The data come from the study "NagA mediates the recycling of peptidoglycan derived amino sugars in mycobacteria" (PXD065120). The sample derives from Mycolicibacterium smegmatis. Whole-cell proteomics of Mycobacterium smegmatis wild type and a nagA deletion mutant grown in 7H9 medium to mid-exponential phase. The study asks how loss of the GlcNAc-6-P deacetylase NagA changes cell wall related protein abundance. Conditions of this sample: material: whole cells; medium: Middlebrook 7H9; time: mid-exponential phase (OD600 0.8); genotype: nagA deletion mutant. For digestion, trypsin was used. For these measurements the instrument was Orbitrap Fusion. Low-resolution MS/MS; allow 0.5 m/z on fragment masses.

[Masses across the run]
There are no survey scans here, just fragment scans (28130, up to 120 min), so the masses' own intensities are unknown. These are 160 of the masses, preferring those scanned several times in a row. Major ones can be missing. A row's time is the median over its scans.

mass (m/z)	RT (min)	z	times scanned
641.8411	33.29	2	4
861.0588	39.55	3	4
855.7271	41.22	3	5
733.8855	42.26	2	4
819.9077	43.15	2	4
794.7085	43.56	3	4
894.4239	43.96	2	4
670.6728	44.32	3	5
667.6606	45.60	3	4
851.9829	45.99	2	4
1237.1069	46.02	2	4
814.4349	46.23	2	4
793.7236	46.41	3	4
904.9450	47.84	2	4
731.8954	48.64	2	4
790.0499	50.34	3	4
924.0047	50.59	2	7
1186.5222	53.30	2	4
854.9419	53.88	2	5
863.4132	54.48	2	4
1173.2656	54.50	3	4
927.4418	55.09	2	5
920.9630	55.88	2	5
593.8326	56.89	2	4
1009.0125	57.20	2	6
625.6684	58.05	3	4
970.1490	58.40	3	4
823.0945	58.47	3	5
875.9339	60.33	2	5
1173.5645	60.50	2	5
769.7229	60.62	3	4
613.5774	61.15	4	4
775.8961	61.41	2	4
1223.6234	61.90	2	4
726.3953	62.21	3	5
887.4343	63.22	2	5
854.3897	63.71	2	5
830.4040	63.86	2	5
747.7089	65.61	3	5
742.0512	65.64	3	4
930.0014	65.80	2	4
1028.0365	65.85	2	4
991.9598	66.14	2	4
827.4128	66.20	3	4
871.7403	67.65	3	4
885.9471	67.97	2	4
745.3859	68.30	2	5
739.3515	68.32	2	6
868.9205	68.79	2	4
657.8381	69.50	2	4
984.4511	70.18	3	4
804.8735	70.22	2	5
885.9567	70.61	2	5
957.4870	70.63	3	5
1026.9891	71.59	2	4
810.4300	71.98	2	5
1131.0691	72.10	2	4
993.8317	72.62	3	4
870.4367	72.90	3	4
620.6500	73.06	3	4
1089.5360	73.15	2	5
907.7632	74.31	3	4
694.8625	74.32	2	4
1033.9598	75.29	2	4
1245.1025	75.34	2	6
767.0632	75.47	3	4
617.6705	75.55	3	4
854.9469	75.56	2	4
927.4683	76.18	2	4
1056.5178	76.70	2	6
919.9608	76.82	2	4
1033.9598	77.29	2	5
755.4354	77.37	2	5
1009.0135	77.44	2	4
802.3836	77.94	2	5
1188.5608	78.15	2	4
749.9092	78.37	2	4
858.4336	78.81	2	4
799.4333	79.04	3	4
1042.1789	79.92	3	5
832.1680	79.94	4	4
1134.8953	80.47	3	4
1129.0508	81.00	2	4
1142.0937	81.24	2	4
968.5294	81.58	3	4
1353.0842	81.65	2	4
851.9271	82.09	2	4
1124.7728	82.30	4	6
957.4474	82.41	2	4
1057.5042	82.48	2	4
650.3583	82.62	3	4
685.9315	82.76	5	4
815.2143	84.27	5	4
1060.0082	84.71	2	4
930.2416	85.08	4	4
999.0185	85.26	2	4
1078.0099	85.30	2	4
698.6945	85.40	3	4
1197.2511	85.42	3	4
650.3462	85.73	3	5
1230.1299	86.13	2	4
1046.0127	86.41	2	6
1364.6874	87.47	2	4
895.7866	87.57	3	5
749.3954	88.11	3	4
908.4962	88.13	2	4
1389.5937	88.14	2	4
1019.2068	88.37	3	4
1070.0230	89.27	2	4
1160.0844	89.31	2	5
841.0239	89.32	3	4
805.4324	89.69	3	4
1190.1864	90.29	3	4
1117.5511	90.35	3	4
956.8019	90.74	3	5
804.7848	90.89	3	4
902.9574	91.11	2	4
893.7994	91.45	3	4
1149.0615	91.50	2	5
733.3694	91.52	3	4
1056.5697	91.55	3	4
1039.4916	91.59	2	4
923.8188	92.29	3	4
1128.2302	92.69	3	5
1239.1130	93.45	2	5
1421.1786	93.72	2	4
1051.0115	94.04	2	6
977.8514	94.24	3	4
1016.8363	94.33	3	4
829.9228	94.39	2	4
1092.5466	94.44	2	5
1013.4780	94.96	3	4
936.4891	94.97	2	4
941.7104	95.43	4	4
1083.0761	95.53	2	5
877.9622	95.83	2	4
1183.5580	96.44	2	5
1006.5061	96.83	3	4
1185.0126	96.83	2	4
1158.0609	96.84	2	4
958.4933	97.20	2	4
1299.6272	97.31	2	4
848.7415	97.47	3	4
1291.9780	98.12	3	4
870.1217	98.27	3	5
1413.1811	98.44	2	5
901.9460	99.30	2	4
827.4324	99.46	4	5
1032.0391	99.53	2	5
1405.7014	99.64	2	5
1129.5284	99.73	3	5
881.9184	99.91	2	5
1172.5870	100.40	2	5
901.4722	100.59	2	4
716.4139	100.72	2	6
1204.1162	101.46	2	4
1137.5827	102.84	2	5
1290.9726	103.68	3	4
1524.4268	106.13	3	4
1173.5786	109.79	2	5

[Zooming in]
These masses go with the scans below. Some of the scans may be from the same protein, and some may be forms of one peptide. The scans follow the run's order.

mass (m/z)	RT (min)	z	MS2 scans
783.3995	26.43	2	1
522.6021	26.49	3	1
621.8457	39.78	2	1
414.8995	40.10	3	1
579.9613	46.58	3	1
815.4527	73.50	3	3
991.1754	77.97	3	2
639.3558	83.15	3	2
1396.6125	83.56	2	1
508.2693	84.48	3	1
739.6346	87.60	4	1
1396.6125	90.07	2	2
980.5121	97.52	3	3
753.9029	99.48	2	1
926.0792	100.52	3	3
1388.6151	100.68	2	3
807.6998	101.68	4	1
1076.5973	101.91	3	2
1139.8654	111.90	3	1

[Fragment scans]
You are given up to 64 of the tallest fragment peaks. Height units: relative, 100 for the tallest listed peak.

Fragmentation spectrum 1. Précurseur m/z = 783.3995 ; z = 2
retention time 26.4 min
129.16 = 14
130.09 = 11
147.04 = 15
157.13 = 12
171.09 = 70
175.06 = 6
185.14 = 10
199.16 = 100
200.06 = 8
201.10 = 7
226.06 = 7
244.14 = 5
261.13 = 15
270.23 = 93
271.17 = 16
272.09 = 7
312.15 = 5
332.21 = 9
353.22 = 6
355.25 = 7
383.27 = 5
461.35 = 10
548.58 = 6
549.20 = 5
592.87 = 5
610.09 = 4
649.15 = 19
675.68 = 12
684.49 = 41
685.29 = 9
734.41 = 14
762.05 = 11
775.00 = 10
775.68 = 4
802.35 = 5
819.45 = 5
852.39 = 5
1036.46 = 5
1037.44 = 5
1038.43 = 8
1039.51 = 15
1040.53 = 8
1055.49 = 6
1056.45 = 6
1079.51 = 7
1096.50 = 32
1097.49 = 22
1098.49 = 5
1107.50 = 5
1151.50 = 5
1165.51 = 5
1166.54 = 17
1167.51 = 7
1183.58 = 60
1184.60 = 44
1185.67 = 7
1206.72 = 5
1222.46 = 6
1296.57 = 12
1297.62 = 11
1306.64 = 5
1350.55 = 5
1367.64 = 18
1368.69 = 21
Peak labels:
147.04: y1 +K
261.13: y2 +N
332.21: y3 +A
461.35: y4 +E
819.45: y7 +SRD
1039.51: y9 +GY
1096.50: y10 +G
1183.58: y11 +S
1296.57: y12 +L
649.15: y12^2
1367.64: y13 +A
684.49: y13^2
199.16: b2 +VV
270.23: b3 +A
383.27: b4 +L
129.16: y1-18
244.14: y2-17
802.35: y7-17
1079.51: y10-17
1165.51: y11-18
1166.54: y11-17
1350.55: y13-17
171.09: a2
355.25: a4
1040.53: y9 iso1
1097.49: y10 iso1
1167.51: y11-17 iso1
1184.60: y11 iso1
1297.62: y12 iso1
Best match: VVALSGGYSRDEANK (confidence 0.99)
Protein: Fructose-bisphosphate aldolase class 1 (MSMEG_3507, A0QY23)

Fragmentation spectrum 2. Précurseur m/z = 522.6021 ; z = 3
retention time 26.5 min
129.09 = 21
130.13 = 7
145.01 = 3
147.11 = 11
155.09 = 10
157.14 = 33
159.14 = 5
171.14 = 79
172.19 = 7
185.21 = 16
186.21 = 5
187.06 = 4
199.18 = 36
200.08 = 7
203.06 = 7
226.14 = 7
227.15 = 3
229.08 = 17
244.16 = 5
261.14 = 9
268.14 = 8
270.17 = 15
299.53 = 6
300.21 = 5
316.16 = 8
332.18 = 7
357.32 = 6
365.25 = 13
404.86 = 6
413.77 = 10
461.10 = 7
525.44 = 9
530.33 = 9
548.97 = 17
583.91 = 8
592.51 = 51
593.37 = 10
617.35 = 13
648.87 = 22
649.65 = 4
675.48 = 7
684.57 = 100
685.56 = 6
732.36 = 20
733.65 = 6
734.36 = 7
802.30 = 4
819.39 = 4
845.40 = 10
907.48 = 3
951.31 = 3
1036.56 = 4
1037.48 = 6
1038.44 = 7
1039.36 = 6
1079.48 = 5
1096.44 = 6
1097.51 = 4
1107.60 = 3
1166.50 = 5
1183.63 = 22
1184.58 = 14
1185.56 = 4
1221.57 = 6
The same neutral mass as scan 1, in a different charge state and at about the same time. Recurring here: that scan's y2, y3, y4, y7, y10, y11, y12^2 and y13^2.
Peak labels:
147.11: y1 +K
261.14: y2 +N
332.18: y3 +A
461.10: y4 +E
732.36: y6 +RD
819.39: y7 +S
1096.44: y10 +GGY
548.97: y10^2
1183.63: y11 +S
592.51: y11^2
648.87: y12^2 +L
684.57: y13^2 +A
199.18: b2 +VV
270.17: b3 +A
129.09: y1-18
244.16: y2-17
1079.48: y10-17
1166.50: y11-17
171.14: a2
268.14: y7-18^3 or y7-17^3
365.25: b4-18 or b8-18^2
1097.51: y10 iso1
1184.58: y11 iso1
Best match: VVALSGGYSRDEANK (confidence 0.99)
Protein: Fructose-bisphosphate aldolase class 1 (MSMEG_3507, A0QY23)

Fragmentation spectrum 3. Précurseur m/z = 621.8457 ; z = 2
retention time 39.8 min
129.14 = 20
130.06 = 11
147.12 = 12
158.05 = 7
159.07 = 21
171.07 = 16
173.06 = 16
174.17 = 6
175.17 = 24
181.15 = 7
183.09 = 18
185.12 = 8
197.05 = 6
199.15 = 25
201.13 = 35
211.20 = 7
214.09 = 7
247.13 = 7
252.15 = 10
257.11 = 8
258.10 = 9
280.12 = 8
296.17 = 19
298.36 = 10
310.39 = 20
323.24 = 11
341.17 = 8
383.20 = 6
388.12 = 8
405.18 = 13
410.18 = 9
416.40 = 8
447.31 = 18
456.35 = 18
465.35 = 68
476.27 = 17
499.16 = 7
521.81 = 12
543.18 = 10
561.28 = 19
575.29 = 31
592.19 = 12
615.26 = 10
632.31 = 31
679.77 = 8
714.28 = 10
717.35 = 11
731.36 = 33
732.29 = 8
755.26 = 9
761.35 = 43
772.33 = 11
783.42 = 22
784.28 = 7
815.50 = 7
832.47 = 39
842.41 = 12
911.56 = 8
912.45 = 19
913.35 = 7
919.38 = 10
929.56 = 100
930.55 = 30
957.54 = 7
Peak labels:
147.12: y1 +K
447.31: y3 +HY
561.28: y4 +N
632.31: y5 +A
731.36: y6 +V
832.47: y7 +T
929.56: y8 +P
465.35: y8^2
521.81: y9^2 +L
201.13: b2 +LS
129.14: y1-18
815.50: y7-17
911.56: y8-18
912.45: y8-17
183.09: b2-18
296.17: b3-18
173.06: a2
383.20: a4
732.29: y6 iso1
913.35: y8-17 iso1
930.55: y8 iso1
Best match: LSLPTVANHYK (confidence 0.99)
Protein: Fructose-bisphosphate aldolase class 1 (MSMEG_3507, A0QY23)

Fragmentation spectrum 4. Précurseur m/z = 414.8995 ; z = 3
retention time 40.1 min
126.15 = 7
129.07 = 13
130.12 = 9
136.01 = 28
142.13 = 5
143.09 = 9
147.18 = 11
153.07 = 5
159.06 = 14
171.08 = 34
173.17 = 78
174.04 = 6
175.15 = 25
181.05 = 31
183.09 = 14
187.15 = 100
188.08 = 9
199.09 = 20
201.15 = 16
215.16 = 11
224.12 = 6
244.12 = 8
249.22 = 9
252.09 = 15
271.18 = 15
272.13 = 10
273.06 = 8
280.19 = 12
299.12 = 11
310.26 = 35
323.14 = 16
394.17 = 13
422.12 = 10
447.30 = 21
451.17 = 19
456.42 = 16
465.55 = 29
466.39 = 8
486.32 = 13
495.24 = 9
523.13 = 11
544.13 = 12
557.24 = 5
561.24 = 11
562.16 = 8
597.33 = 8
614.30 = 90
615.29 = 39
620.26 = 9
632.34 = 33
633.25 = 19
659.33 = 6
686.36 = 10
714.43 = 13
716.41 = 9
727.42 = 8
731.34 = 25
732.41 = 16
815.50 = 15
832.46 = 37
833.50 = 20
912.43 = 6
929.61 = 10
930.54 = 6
The same neutral mass as scan 3, in a different charge state and at about the same time. Recurring here: that scan's y1, y3, y4, y5, y6, y7, y8 and y8^2.
Peak labels:
147.18: y1 +K
310.26: y2 +Y
447.30: y3 +H
224.12: y3^2
561.24: y4 +N
632.34: y5 +A
731.34: y6 +V
832.46: y7 +T
929.61: y8 +P
465.55: y8^2
201.15: b2 +LS
714.43: y6-17
912.43: y8-17
456.42: y8-18^2
183.09: b2-18
173.17: a2
136.01: imm. Y
833.50: y7 iso1
930.54: y8 iso1
Best match: LSLPTVANHYK (confidence 0.99)
Protein: Fructose-bisphosphate aldolase class 1 (MSMEG_3507, A0QY23)

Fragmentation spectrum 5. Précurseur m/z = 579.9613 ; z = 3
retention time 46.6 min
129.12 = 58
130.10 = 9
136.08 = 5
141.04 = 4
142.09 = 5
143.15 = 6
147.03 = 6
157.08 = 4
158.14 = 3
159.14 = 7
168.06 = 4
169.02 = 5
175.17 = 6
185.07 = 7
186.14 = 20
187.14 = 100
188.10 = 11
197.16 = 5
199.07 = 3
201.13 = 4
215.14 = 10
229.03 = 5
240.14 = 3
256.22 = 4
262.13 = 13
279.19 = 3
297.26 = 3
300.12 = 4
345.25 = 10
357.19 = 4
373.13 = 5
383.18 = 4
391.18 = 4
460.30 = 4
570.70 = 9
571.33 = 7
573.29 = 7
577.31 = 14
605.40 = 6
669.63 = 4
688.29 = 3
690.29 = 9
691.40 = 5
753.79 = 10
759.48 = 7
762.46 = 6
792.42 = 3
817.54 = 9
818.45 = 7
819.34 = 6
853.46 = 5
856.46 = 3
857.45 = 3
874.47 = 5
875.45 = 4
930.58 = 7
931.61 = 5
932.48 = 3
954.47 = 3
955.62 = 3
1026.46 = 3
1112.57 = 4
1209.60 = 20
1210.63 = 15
Peak labels:
147.03: y1 +K
262.13: y2 +D
391.18: y3 +E
577.31: y4 +W
690.29: y5 +L
853.46: y6 +Y
954.47: y7 +T
1112.57: y9 +SA
1209.60: y10 +P
605.40: y10^2
762.46: y13^2 +EGK
215.14: b2 +TI
357.19: b7^2
129.12: y1-18
197.16: b2-18
383.18: b4-18
187.14: a2
753.79: y13-17^2 or y13-18^2
136.08: imm. Y
159.14: imm. W
691.40: y5 iso1
1210.63: y10 iso1
Best match: TIEGKPSATYLWEDK (confidence 0.99)
Protein: Fructose-bisphosphate aldolase class 1 (MSMEG_3507, A0QY23)

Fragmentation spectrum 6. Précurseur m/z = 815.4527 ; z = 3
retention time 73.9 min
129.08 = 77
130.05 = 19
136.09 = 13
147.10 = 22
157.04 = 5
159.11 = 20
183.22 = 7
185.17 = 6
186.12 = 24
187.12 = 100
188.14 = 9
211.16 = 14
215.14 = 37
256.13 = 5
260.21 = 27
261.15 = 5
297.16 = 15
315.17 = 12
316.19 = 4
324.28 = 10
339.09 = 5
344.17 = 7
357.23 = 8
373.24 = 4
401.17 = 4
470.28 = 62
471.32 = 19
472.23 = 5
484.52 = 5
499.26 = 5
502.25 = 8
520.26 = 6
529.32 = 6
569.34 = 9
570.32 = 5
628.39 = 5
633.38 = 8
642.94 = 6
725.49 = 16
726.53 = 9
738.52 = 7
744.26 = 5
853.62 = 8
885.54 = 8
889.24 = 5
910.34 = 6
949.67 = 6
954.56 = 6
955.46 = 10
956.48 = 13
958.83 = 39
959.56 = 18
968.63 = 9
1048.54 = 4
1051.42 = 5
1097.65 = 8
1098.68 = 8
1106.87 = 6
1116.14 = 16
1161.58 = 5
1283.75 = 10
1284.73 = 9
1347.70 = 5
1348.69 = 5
Compared with scan 5, this peptide measures about 706.47 Da heavier. The peaks in common include scan 5's b2, b7^2 and y1. Moved by the same mass, divided by the ion's charge: that scan's y2 to 968.63 (y9 here), y3 to 1097.65 (y10 here), y4 to 1283.75 (y11 here), y10^2 to 958.83 (y17^2 here).
Peak labels:
147.10: y1 +K
260.21: y2 +L
373.24: y3 +L
470.28: y4 +P
569.34: y5 +V
725.49: y7 +GV
853.62: y8 +K
968.63: y9 +D
1097.65: y10 +E
1283.75: y11 +W
958.83: y17^2
215.14: b2 +TI
344.17: b3 +E
401.17: b4 +G
529.32: b5 +K
357.23: b7^2 +PS
885.54: b9 +AT
1048.54: b10 +Y
1161.58: b11 +L
1347.70: b12 +W
889.24: b16^2
129.08: y1-18
949.67: y17-18^2
187.12: a2
633.38: y11-18^2 or y17-18^3
136.09: imm. Y
159.11: imm. W
471.32: y4 iso1
726.53: y7 iso1
1284.73: y11 iso1
1348.69: b12 iso1
Best match: TIEGKPSATYLWEDKGVVPLLK (confidence 0.99)
Protein: Fructose-bisphosphate aldolase class 1 (MSMEG_3507, A0QY23)

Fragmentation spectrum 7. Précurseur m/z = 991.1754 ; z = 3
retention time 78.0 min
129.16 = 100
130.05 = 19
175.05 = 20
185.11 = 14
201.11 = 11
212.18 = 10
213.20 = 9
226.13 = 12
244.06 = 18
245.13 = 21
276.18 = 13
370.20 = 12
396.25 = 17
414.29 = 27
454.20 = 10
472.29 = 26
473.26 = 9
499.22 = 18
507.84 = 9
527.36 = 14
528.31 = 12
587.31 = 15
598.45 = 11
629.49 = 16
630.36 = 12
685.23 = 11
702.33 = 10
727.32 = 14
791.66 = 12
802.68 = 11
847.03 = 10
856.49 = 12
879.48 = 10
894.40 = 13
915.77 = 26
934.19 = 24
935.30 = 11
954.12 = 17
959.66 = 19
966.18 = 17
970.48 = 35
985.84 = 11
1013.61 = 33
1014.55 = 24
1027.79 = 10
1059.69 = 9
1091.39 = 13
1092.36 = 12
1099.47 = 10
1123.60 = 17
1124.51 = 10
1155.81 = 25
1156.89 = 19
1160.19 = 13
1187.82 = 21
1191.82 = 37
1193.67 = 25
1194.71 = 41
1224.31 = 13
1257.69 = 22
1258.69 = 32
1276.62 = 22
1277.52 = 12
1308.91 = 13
Peak labels:
175.05: y1 +R
472.29: y4 +LLA
587.31: y5 +D
702.33: y6 +D
1013.61: y9 +PTL
1257.69: y11 +PM[Oxidation]
629.49: y11^2
1187.82: y21^2
414.29: b4
527.36: b5 +L
598.45: b6 +A
727.32: b7 +E
856.49: b8 +E
1099.47: b11 +ADG
396.25: b4-18
201.11: a2
473.26: y4 iso1
1014.55: y9 iso1
Best match: IDKGLAEEADGVQLM[Oxidation]KPM[Oxidation]PTLDDLLAR (confidence 0.99)
Protein: Fructose-bisphosphate aldolase class 1 (MSMEG_3507, A0QY23)

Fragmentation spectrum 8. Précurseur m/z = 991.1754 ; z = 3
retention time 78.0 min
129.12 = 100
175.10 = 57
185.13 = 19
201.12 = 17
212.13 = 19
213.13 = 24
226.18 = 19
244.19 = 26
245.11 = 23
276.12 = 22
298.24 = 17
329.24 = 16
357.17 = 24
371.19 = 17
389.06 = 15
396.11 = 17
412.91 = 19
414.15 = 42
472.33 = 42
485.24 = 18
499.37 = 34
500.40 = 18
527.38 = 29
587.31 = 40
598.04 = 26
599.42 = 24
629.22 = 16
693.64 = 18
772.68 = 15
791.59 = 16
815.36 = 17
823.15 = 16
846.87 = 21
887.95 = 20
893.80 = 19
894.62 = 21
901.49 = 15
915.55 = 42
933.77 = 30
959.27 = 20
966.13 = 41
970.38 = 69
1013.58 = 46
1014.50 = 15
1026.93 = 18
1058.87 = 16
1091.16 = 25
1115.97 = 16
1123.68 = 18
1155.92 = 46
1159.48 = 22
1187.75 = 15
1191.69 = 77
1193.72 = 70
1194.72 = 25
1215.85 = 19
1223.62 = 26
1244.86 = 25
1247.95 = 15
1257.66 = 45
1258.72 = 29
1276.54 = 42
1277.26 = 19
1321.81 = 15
Same precursor as scan 7 and at about the same time. Recurring here: scan 7's b4, b5, y1, y4, y5, y9, y11 and y21^2.
Peak labels:
175.10: y1 +R
472.33: y4 +LLA
587.31: y5 +D
815.36: y7 +LD
1013.58: y9 +PT
1257.66: y11 +PM[Oxidation]
693.64: y12^2 +K
887.95: y15^2 +QLM[Oxidation]
1058.87: y19^2
1187.75: y21^2 +EE
915.55: y25^3
357.17: b3 +IDK
414.15: b4 +G
527.38: b5 +L
201.12: a2
329.24: a3
1014.50: y9 iso1
1258.72: y11 iso1
Best match: IDKGLAEEADGVQLM[Oxidation]KPM[Oxidation]PTLDDLLAR (confidence 0.99)
Protein: Fructose-bisphosphate aldolase class 1 (MSMEG_3507, A0QY23)

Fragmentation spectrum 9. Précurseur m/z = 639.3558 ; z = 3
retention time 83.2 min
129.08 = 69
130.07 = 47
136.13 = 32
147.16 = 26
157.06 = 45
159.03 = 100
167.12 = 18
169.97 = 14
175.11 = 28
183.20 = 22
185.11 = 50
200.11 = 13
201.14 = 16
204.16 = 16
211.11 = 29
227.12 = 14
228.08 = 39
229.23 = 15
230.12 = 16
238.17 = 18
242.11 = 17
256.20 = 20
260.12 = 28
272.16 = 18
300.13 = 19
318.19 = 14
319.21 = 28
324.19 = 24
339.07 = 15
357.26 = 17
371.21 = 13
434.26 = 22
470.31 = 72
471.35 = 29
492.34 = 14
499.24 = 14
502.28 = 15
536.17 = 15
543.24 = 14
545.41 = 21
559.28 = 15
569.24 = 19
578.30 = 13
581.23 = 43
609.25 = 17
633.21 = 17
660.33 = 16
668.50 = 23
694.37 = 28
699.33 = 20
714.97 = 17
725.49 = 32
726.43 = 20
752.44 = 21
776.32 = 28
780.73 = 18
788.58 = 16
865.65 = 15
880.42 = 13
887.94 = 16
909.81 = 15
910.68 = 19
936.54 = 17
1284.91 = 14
Relative to scan 6, the neutral mass is about 528.29 Da lighter. The peaks in common include that scan's y1, y2, y4 and y7. Moved by the same mass: that scan's b9 to 357.26 (b4 here).
Peak labels:
147.16: y1 +K
260.12: y2 +L
470.31: y4 +PL
668.50: y6 +VV
725.49: y7 +G
780.73: y13^2
578.30: y15^3 +AT
185.11: b2 +PS
256.20: b3 +A
357.26: b4 +T
129.08: y1-18
167.12: b2-18
238.17: b3-18
339.07: b4-18
502.28: b5-18
714.97: b13-18^2
157.06: a2
228.08: a3
136.13: imm. Y
159.03: imm. W
471.35: y4 iso1
Best match: PSATYLWEDKGVVPLLK (confidence 0.99)
Protein: Fructose-bisphosphate aldolase class 1 (MSMEG_3507, A0QY23)

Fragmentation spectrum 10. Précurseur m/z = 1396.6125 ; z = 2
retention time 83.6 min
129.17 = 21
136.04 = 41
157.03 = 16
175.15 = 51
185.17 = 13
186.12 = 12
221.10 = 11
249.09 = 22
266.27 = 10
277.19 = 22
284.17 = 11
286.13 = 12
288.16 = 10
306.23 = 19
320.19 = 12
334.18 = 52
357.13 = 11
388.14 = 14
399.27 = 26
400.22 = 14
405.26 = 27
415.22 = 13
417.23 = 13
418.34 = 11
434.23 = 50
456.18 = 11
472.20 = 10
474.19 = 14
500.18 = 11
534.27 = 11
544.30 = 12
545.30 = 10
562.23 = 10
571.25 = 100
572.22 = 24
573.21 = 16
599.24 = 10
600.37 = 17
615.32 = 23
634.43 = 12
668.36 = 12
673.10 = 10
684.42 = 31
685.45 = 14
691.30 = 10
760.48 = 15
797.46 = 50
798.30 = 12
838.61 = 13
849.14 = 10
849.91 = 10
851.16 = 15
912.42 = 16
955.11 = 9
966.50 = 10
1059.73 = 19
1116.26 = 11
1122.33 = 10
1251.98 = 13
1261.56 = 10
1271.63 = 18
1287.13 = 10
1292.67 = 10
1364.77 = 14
Peak labels:
175.15: y1 +R
434.23: y3 +QM
571.25: y4 +H
684.42: y5 +I
797.46: y6 +L
912.42: y7 +D
1116.26: y18^2
277.19: b2 +LY
334.18: b3 +G
562.23: b5 +VE
691.30: b6 +E
157.03: y1-18
288.16: y2-18
417.23: y3-17
415.22: b4-18
544.30: b5-18
249.09: a2
405.26: a4
534.27: a5
306.23: a3 or y2
136.04: imm. Y
572.22: y4 iso1
685.45: y5 iso1
798.30: y6 iso1
Best match: LYGVEESAYSNEDEM[Oxidation]FDLIHQMR (confidence 0.99)
Protein: Fructose-bisphosphate aldolase class 1 (MSMEG_3507, A0QY23)

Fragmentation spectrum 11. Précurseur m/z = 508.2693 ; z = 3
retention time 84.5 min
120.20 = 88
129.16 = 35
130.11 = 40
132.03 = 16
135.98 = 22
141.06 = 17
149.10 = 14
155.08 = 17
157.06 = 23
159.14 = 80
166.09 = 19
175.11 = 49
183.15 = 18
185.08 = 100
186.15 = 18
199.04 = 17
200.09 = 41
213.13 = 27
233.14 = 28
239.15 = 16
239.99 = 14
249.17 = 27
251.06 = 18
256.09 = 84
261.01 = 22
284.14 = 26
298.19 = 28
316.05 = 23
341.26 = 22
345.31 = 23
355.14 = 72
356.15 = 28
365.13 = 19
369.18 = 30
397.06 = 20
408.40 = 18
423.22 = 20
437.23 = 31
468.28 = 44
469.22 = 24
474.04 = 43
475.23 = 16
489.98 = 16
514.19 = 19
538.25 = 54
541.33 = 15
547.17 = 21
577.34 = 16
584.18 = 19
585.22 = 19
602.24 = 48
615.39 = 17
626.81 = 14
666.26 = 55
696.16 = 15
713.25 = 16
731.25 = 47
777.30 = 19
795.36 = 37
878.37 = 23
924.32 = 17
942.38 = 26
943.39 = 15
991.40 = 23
Peak labels:
175.11: y1 +R
437.23: y3 +M[Oxidation]D
538.25: y4 +T
666.26: y5 +Q
795.36: y6 +E
942.38: y7 +F
213.13: b2 +VL
284.14: b3 +A
355.14: b4 +A
468.28: b5 +I
157.06: y1-18
777.30: y6-18
185.08: a2
256.09: a3
120.20: imm. F
943.39: y7 iso1
Best match: VLAAILFEQTM[Oxidation]DR (confidence 0.99)
Protein: Fructose-bisphosphate aldolase class 1 (MSMEG_3507, A0QY23)

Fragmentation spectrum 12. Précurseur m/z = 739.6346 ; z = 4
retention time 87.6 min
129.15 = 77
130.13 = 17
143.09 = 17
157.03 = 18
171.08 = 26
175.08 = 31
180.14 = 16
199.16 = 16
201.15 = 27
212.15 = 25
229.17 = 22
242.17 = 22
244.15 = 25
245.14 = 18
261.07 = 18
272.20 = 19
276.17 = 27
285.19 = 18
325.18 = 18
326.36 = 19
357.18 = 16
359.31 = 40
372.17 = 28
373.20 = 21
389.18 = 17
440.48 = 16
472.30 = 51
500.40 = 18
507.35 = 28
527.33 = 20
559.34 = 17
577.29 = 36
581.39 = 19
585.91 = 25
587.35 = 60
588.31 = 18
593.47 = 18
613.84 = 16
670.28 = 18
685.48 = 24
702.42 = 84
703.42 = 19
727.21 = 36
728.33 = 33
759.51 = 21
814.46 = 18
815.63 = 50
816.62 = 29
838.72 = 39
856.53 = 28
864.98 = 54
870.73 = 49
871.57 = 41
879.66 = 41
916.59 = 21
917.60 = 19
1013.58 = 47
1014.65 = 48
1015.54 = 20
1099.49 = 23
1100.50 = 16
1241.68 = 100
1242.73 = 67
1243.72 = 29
Against scan 7, this peptide measures about 16.00 Da lighter. Shared peaks include that scan's b5, b8, b11, y1, y4, y5, y6 and y9. Moved by the same mass: that scan's y11 to 1241.68.
Peak labels:
175.08: y1 +R
359.31: y3 +LA
180.14: y3^2
472.30: y4 +L
587.35: y5 +D
702.42: y6 +D
916.59: y8 +TL
1013.58: y9 +P
507.35: y9^2
1241.68: y11 +PM
879.66: y15^2
229.17: b2 +ID
357.18: b3 +K
527.33: b5 +GL
856.53: b8 +AEE
1099.49: b11 +ADG
157.03: y1-18
581.39: b6-17
201.15: a2
815.63: y14^2 or y7
588.31: y5 iso1
703.42: y6 iso1
1100.50: b11 iso1
Best match: IDKGLAEEADGVQLM[Oxidation]KPMPTLDDLLAR (confidence 0.90) / IDKGLAEEADGVQLMKPM[Oxidation]PTLDDLLAR (confidence 0.05)
Same sequence; the site is what is uncertain.
Protein: Fructose-bisphosphate aldolase class 1 (MSMEG_3507, A0QY23)

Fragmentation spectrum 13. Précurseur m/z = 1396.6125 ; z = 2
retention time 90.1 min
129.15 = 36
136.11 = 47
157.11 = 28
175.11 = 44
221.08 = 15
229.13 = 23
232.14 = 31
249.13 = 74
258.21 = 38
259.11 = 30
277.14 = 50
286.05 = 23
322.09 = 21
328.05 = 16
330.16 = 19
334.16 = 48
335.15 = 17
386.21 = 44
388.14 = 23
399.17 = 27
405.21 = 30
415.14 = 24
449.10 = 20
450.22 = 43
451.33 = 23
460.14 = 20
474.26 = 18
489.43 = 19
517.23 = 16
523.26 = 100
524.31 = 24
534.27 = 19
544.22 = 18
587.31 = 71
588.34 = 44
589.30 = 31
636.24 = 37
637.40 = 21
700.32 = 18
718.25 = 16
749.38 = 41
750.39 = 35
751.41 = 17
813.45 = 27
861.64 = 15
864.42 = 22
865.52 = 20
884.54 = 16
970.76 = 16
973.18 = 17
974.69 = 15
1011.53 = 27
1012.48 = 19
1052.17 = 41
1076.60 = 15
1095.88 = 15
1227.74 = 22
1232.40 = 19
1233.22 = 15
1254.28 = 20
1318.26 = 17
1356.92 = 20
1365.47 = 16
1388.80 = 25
The same precursor as scan 10, but 7 min later. A modification may sit on another residue here, which would move the fragments between the two sites. The peaks in common include scan 10's b2, b3 and y1.
Peak labels:
175.11: y1 +R
322.09: y2 +M[Oxidation]
450.22: y3 +Q
587.31: y4 +H
700.32: y5 +I
813.45: y6 +L
277.14: b2 +LY
334.16: b3 +G
1012.48: b9
157.11: y1-18
415.14: b4-18
544.22: b5-18
249.13: a2
405.21: a4
534.27: a5
136.11: imm. Y
Best match: LYGVEESAYSNEDEMFDLIHQM[Oxidation]R (confidence 0.90)
Protein: Fructose-bisphosphate aldolase class 1 (MSMEG_3507, A0QY23)

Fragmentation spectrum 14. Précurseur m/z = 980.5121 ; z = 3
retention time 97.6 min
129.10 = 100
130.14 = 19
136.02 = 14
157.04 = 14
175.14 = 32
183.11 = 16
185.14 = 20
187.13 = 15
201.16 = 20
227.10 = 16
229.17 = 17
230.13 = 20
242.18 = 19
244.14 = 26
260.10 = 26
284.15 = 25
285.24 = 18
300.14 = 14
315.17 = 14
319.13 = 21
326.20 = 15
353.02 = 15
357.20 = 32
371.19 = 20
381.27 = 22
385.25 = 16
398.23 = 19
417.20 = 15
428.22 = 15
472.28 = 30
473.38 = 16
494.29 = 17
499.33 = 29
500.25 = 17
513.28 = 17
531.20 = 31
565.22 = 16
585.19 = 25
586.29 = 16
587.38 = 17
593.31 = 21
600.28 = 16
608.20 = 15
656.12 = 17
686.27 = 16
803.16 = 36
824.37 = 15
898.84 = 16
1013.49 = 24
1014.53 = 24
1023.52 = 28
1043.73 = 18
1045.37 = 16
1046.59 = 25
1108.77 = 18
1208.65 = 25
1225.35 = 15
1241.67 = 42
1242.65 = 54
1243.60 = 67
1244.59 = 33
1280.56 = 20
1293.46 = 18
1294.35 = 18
Relative to scan 12, this peptide measures about 15.99 Da lighter. The peaks in common include that scan's b3, y1, y4, y5, y9 and y11.
Peak labels:
175.14: y1 +R
472.28: y4 +LLA
587.38: y5 +D
1013.49: y9
1241.67: y11 +PM
357.20: b3 +IDK
201.16: a2
499.33: a5
Best match: IDKGLAEEADGVQLMKPMPTLDDLLAR (confidence 0.90)
Protein: Fructose-bisphosphate aldolase class 1 (MSMEG_3507, A0QY23)

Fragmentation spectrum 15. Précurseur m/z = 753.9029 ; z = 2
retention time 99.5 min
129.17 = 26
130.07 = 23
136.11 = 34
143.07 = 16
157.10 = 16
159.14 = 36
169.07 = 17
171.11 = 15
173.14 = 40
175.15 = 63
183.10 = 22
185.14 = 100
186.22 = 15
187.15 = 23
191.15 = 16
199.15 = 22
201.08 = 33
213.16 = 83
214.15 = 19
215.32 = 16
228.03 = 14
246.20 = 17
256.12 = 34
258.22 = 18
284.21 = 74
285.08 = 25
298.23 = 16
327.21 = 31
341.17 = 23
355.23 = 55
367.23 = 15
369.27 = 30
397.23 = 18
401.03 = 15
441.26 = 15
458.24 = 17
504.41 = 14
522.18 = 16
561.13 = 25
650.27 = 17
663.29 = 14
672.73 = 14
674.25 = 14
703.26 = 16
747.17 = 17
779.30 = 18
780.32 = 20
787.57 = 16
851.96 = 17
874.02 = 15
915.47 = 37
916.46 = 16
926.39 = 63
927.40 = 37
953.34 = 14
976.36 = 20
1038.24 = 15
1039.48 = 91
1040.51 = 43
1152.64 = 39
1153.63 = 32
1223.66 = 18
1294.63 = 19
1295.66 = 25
Compared with scan 11, this peptide measures about 15.99 Da lighter. The peaks in common include that scan's b2, b3, b4 and y1. Moved by the same mass: scan 11's y4 to 522.18, y5 to 650.27, y6 to 779.30, y7 to 926.39.
Peak labels:
175.15: y1 +R
522.18: y4 +TMD
650.27: y5 +Q
779.30: y6 +E
926.39: y7 +F
1039.48: y8 +L
1152.64: y9 +I
1223.66: y10 +A
1294.63: y11 +A
213.16: b2 +VL
284.21: b3 +A
355.23: b4 +A
157.10: y1-18
185.14: a2
256.12: a3
327.21: a4
927.40: y7 iso1
1040.51: y8 iso1
1153.63: y9 iso1
Best match: VLAAILFEQTMDR (confidence 0.99)
Protein: Fructose-bisphosphate aldolase class 1 (MSMEG_3507, A0QY23)

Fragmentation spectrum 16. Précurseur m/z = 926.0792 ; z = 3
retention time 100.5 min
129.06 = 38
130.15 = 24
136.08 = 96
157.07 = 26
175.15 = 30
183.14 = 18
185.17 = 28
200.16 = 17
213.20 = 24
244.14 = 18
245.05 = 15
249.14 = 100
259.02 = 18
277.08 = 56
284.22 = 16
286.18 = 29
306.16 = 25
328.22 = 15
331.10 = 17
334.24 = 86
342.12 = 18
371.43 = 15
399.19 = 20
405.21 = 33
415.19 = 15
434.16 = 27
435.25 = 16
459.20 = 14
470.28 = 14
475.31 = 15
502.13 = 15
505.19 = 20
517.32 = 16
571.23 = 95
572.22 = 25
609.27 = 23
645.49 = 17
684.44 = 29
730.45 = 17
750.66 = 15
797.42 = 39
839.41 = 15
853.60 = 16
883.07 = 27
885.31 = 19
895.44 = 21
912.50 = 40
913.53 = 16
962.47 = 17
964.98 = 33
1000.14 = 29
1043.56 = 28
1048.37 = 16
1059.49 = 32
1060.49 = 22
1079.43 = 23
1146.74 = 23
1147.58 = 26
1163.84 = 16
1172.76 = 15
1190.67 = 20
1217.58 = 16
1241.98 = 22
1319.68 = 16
Against scan 10, the neutral mass is about 15.99 Da lighter. Shared peaks include scan 10's b2, b3, y1, y3, y4, y5, y6 and y7.
Peak labels:
175.15: y1 +R
306.16: y2 +M
434.16: y3 +Q
571.23: y4 +H
286.18: y4^2
684.44: y5 +I
797.42: y6 +L
399.19: y6^2
912.50: y7 +D
1059.49: y8 +F
1190.67: y9 +M
1319.68: y10 +E
839.41: y13^2 +NED
883.07: y14^2 +S
1000.14: y16^2 +AY
1043.56: y17^2 +S
1172.76: y19^2 +EE
277.08: b2 +LY
334.24: b3 +G
157.07: y1-18
895.44: y7-17
415.19: b4-18
249.14: a2
405.21: a4
136.08: imm. Y
572.22: y4 iso1
913.53: y7 iso1
1060.49: y8 iso1
Best match: LYGVEESAYSNEDEMFDLIHQMR (confidence 0.99)
Protein: Fructose-bisphosphate aldolase class 1 (MSMEG_3507, A0QY23)

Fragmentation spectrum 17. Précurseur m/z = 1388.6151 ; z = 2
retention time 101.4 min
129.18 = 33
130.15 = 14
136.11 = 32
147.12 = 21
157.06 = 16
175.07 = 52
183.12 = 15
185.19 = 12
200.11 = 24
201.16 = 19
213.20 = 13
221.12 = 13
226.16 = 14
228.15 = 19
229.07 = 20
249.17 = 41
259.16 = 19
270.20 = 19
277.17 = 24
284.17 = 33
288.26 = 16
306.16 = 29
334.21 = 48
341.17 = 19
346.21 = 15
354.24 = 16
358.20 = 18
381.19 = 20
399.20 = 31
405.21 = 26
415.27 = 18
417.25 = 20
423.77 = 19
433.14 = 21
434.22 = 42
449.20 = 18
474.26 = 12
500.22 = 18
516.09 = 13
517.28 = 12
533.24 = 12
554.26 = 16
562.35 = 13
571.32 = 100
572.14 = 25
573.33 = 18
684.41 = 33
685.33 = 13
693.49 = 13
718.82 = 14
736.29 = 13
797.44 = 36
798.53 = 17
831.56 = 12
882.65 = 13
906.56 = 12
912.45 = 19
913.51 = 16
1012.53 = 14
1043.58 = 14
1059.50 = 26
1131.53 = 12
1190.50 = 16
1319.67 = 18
The same neutral mass as scan 16, at another charge. Shared peaks include that scan's y4, y5, y6, y7, y8, y9, y10 and y17^2.
Peak labels:
175.07: y1 +R
434.22: y3 +QM
571.32: y4 +H
684.41: y5 +I
797.44: y6 +L
912.45: y7 +D
1059.50: y8 +F
1190.50: y9 +M
1319.67: y10 +E
1043.58: y17^2
277.17: b2 +LY
334.21: b3 +G
433.14: b4 +V
562.35: b5 +E
1012.53: b9
157.06: y1-18
554.26: y4-17
259.16: b2-18
415.27: b4-18
249.17: a2
405.21: a4
306.16: y2 or a3
136.11: imm. Y
572.14: y4 iso1
685.33: y5 iso1
798.53: y6 iso1
Best match: LYGVEESAYSNEDEMFDLIHQMR (confidence 0.99)
Protein: Fructose-bisphosphate aldolase class 1 (MSMEG_3507, A0QY23)

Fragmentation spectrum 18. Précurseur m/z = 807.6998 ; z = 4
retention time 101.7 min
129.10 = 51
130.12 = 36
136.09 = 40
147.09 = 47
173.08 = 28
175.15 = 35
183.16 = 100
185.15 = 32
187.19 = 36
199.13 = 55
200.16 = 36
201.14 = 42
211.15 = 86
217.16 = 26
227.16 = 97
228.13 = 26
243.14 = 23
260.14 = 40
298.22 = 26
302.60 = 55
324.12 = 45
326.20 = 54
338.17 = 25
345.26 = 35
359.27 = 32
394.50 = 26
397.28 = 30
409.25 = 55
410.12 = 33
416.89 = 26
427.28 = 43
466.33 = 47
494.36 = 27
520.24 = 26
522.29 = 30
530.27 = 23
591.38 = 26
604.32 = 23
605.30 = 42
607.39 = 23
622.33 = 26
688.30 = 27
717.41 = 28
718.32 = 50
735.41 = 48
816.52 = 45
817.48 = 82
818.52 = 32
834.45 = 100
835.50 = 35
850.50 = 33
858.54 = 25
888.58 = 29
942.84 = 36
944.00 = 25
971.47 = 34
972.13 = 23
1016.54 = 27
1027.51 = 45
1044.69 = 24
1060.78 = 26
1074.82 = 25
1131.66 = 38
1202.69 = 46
Peak labels:
147.09: y1 +K
260.14: y2 +L
187.19: y3^2 +L
688.30: y6 +AED
817.48: y7 +E
1016.54: y9 +KA
1131.66: y10 +D
1202.69: y11 +A
858.54: y16^2
971.47: y18^2 +PE
622.33: b6
735.41: b7 +L
834.45: b8 +V
466.33: b9^2 +P
1044.69: b10 +I
129.10: y1-18
243.14: y2-17
211.15: b2-17
604.32: b6-18
605.30: b6-17
717.41: b7-18
816.52: b8-18
888.58: y8 or y25^3
818.52: y7 iso1
835.50: b8 iso1
Best match: QVLSHGLVPIIEPEVTISIADKAEAEDLLK (confidence 0.99)
Protein: Fructose-bisphosphate aldolase class 1 (MSMEG_3507, A0QY23)

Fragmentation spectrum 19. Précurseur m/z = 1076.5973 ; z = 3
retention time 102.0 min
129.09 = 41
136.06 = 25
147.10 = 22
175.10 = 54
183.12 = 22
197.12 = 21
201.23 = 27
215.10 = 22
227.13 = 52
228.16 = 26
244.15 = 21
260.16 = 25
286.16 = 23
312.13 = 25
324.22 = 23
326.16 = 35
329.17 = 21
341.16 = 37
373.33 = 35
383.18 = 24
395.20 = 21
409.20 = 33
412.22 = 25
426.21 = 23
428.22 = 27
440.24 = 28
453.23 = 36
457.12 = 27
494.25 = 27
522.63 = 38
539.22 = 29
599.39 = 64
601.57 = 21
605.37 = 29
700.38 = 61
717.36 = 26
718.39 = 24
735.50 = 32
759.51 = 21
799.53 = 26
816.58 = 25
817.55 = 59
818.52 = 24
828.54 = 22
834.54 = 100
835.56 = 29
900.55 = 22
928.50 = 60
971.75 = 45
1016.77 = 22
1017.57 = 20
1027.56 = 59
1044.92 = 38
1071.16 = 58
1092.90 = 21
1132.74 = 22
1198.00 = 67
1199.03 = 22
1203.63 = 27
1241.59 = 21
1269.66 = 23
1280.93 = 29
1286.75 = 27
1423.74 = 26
The same neutral mass as scan 18, in a different charge state and at about the same time. Recurring here: that scan's b7, b8, y1, y2, y7 and y18^2.
Peak labels:
147.10: y1 +K
260.16: y2 +L
373.33: y3 +L
817.55: y7
971.75: y18^2
1092.90: y20^2 +IE
1198.00: y22^2 +PI
341.16: b3 +QVL
428.22: b4 +S
735.50: b7 +HGL
834.54: b8 +V
1286.75: b12
129.09: y1-18
599.39: y5-18
799.53: y7-18
324.22: b3-17
605.37: b6-17
816.58: b8-18
1016.77: y9 or a10
818.52: y7 iso1
835.56: b8 iso1
Best match: QVLSHGLVPIIEPEVTISIADKAEAEDLLK (confidence 0.90)
Protein: Fructose-bisphosphate aldolase class 1 (MSMEG_3507, A0QY23)

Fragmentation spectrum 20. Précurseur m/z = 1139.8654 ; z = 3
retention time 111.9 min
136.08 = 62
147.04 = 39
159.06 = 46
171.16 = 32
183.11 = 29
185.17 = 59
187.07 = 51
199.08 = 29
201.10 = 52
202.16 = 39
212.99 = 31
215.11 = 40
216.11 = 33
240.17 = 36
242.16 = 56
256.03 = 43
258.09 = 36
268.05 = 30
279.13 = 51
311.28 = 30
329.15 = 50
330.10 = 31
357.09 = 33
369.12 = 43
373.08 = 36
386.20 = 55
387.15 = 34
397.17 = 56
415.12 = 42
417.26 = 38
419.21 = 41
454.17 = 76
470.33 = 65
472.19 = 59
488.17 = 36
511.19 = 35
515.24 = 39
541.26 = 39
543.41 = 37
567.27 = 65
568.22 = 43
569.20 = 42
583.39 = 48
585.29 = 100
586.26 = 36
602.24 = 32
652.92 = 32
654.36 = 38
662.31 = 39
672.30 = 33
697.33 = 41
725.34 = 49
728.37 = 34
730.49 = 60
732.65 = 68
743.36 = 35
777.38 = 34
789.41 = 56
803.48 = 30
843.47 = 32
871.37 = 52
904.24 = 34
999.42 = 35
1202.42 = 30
Peak labels:
147.04: y2 +AG
185.17: b2 +AL
415.12: b4 +TE
472.19: b5 +G
585.29: b6 +L
672.30: b7 +S
743.36: b8 +A
871.37: b9 +Q
999.42: b10 +Q
904.24: b17^2
397.17: b4-18
199.08: b4-18^2
258.09: a3
136.08: imm. Y
586.26: b6 iso1
Best match: ALTEGLSAQQSDEEFNSTLDASIQSIYDASVAG (confidence 0.90)
Protein: Fructose-bisphosphate aldolase class 1 (MSMEG_3507, A0QY23)

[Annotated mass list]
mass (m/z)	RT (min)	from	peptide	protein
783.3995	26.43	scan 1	VVALSGGYSRDEANK	Fructose-bisphosphate aldolase class 1 (A0QY23)
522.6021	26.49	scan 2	VVALSGGYSRDEANK	Fructose-bisphosphate aldolase class 1 (A0QY23)
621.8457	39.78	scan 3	LSLPTVANHYK	Fructose-bisphosphate aldolase class 1 (A0QY23)
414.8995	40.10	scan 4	LSLPTVANHYK	Fructose-bisphosphate aldolase class 1 (A0QY23)
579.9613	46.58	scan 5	TIEGKPSATYLWEDK	Fructose-bisphosphate aldolase class 1 (A0QY23)
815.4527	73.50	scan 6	TIEGKPSATYLWEDKGVVPLLK	Fructose-bisphosphate aldolase class 1 (A0QY23)
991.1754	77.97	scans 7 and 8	IDKGLAEEADGVQLM[Oxidation]KPM[Oxidation]PTLDDLLAR	Fructose-bisphosphate aldolase class 1 (A0QY23)
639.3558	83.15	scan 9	PSATYLWEDKGVVPLLK	Fructose-bisphosphate aldolase class 1 (A0QY23)
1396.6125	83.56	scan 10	LYGVEESAYSNEDEM[Oxidation]FDLIHQMR	Fructose-bisphosphate aldolase class 1 (A0QY23)
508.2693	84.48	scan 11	VLAAILFEQTM[Oxidation]DR	Fructose-bisphosphate aldolase class 1 (A0QY23)
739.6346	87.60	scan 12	IDKGLAEEADGVQLM[Oxidation]KPMPTLDDLLAR (site uncertain)	Fructose-bisphosphate aldolase class 1 (A0QY23)
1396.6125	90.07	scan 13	LYGVEESAYSNEDEMFDLIHQM[Oxidation]R	Fructose-bisphosphate aldolase class 1 (A0QY23)
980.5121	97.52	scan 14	IDKGLAEEADGVQLMKPMPTLDDLLAR	Fructose-bisphosphate aldolase class 1 (A0QY23)
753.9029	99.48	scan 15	VLAAILFEQTMDR	Fructose-bisphosphate aldolase class 1 (A0QY23)
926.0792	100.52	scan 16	LYGVEESAYSNEDEMFDLIHQMR	Fructose-bisphosphate aldolase class 1 (A0QY23)
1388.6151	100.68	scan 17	LYGVEESAYSNEDEMFDLIHQMR	Fructose-bisphosphate aldolase class 1 (A0QY23)
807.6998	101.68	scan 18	QVLSHGLVPIIEPEVTISIADKAEAEDLLK	Fructose-bisphosphate aldolase class 1 (A0QY23)
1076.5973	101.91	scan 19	QVLSHGLVPIIEPEVTISIADKAEAEDLLK	Fructose-bisphosphate aldolase class 1 (A0QY23)
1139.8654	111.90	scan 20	ALTEGLSAQQSDEEFNSTLDASIQSIYDASVAG	Fructose-bisphosphate aldolase class 1 (A0QY23)

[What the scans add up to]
- Scans 1, 2, 3, 4, 5, 6, 7, 8, 9, 10, 11, 12, 13, 14, 15, 16, 17, 18, 19 and 20: 10 peptides of Fructose-bisphosphate aldolase class 1 (MSMEG_3507, A0QY23). These scans cover residues 33-55, 69-130, 166-195, 215-225, 236-250 and 265-297 of its 297 residues.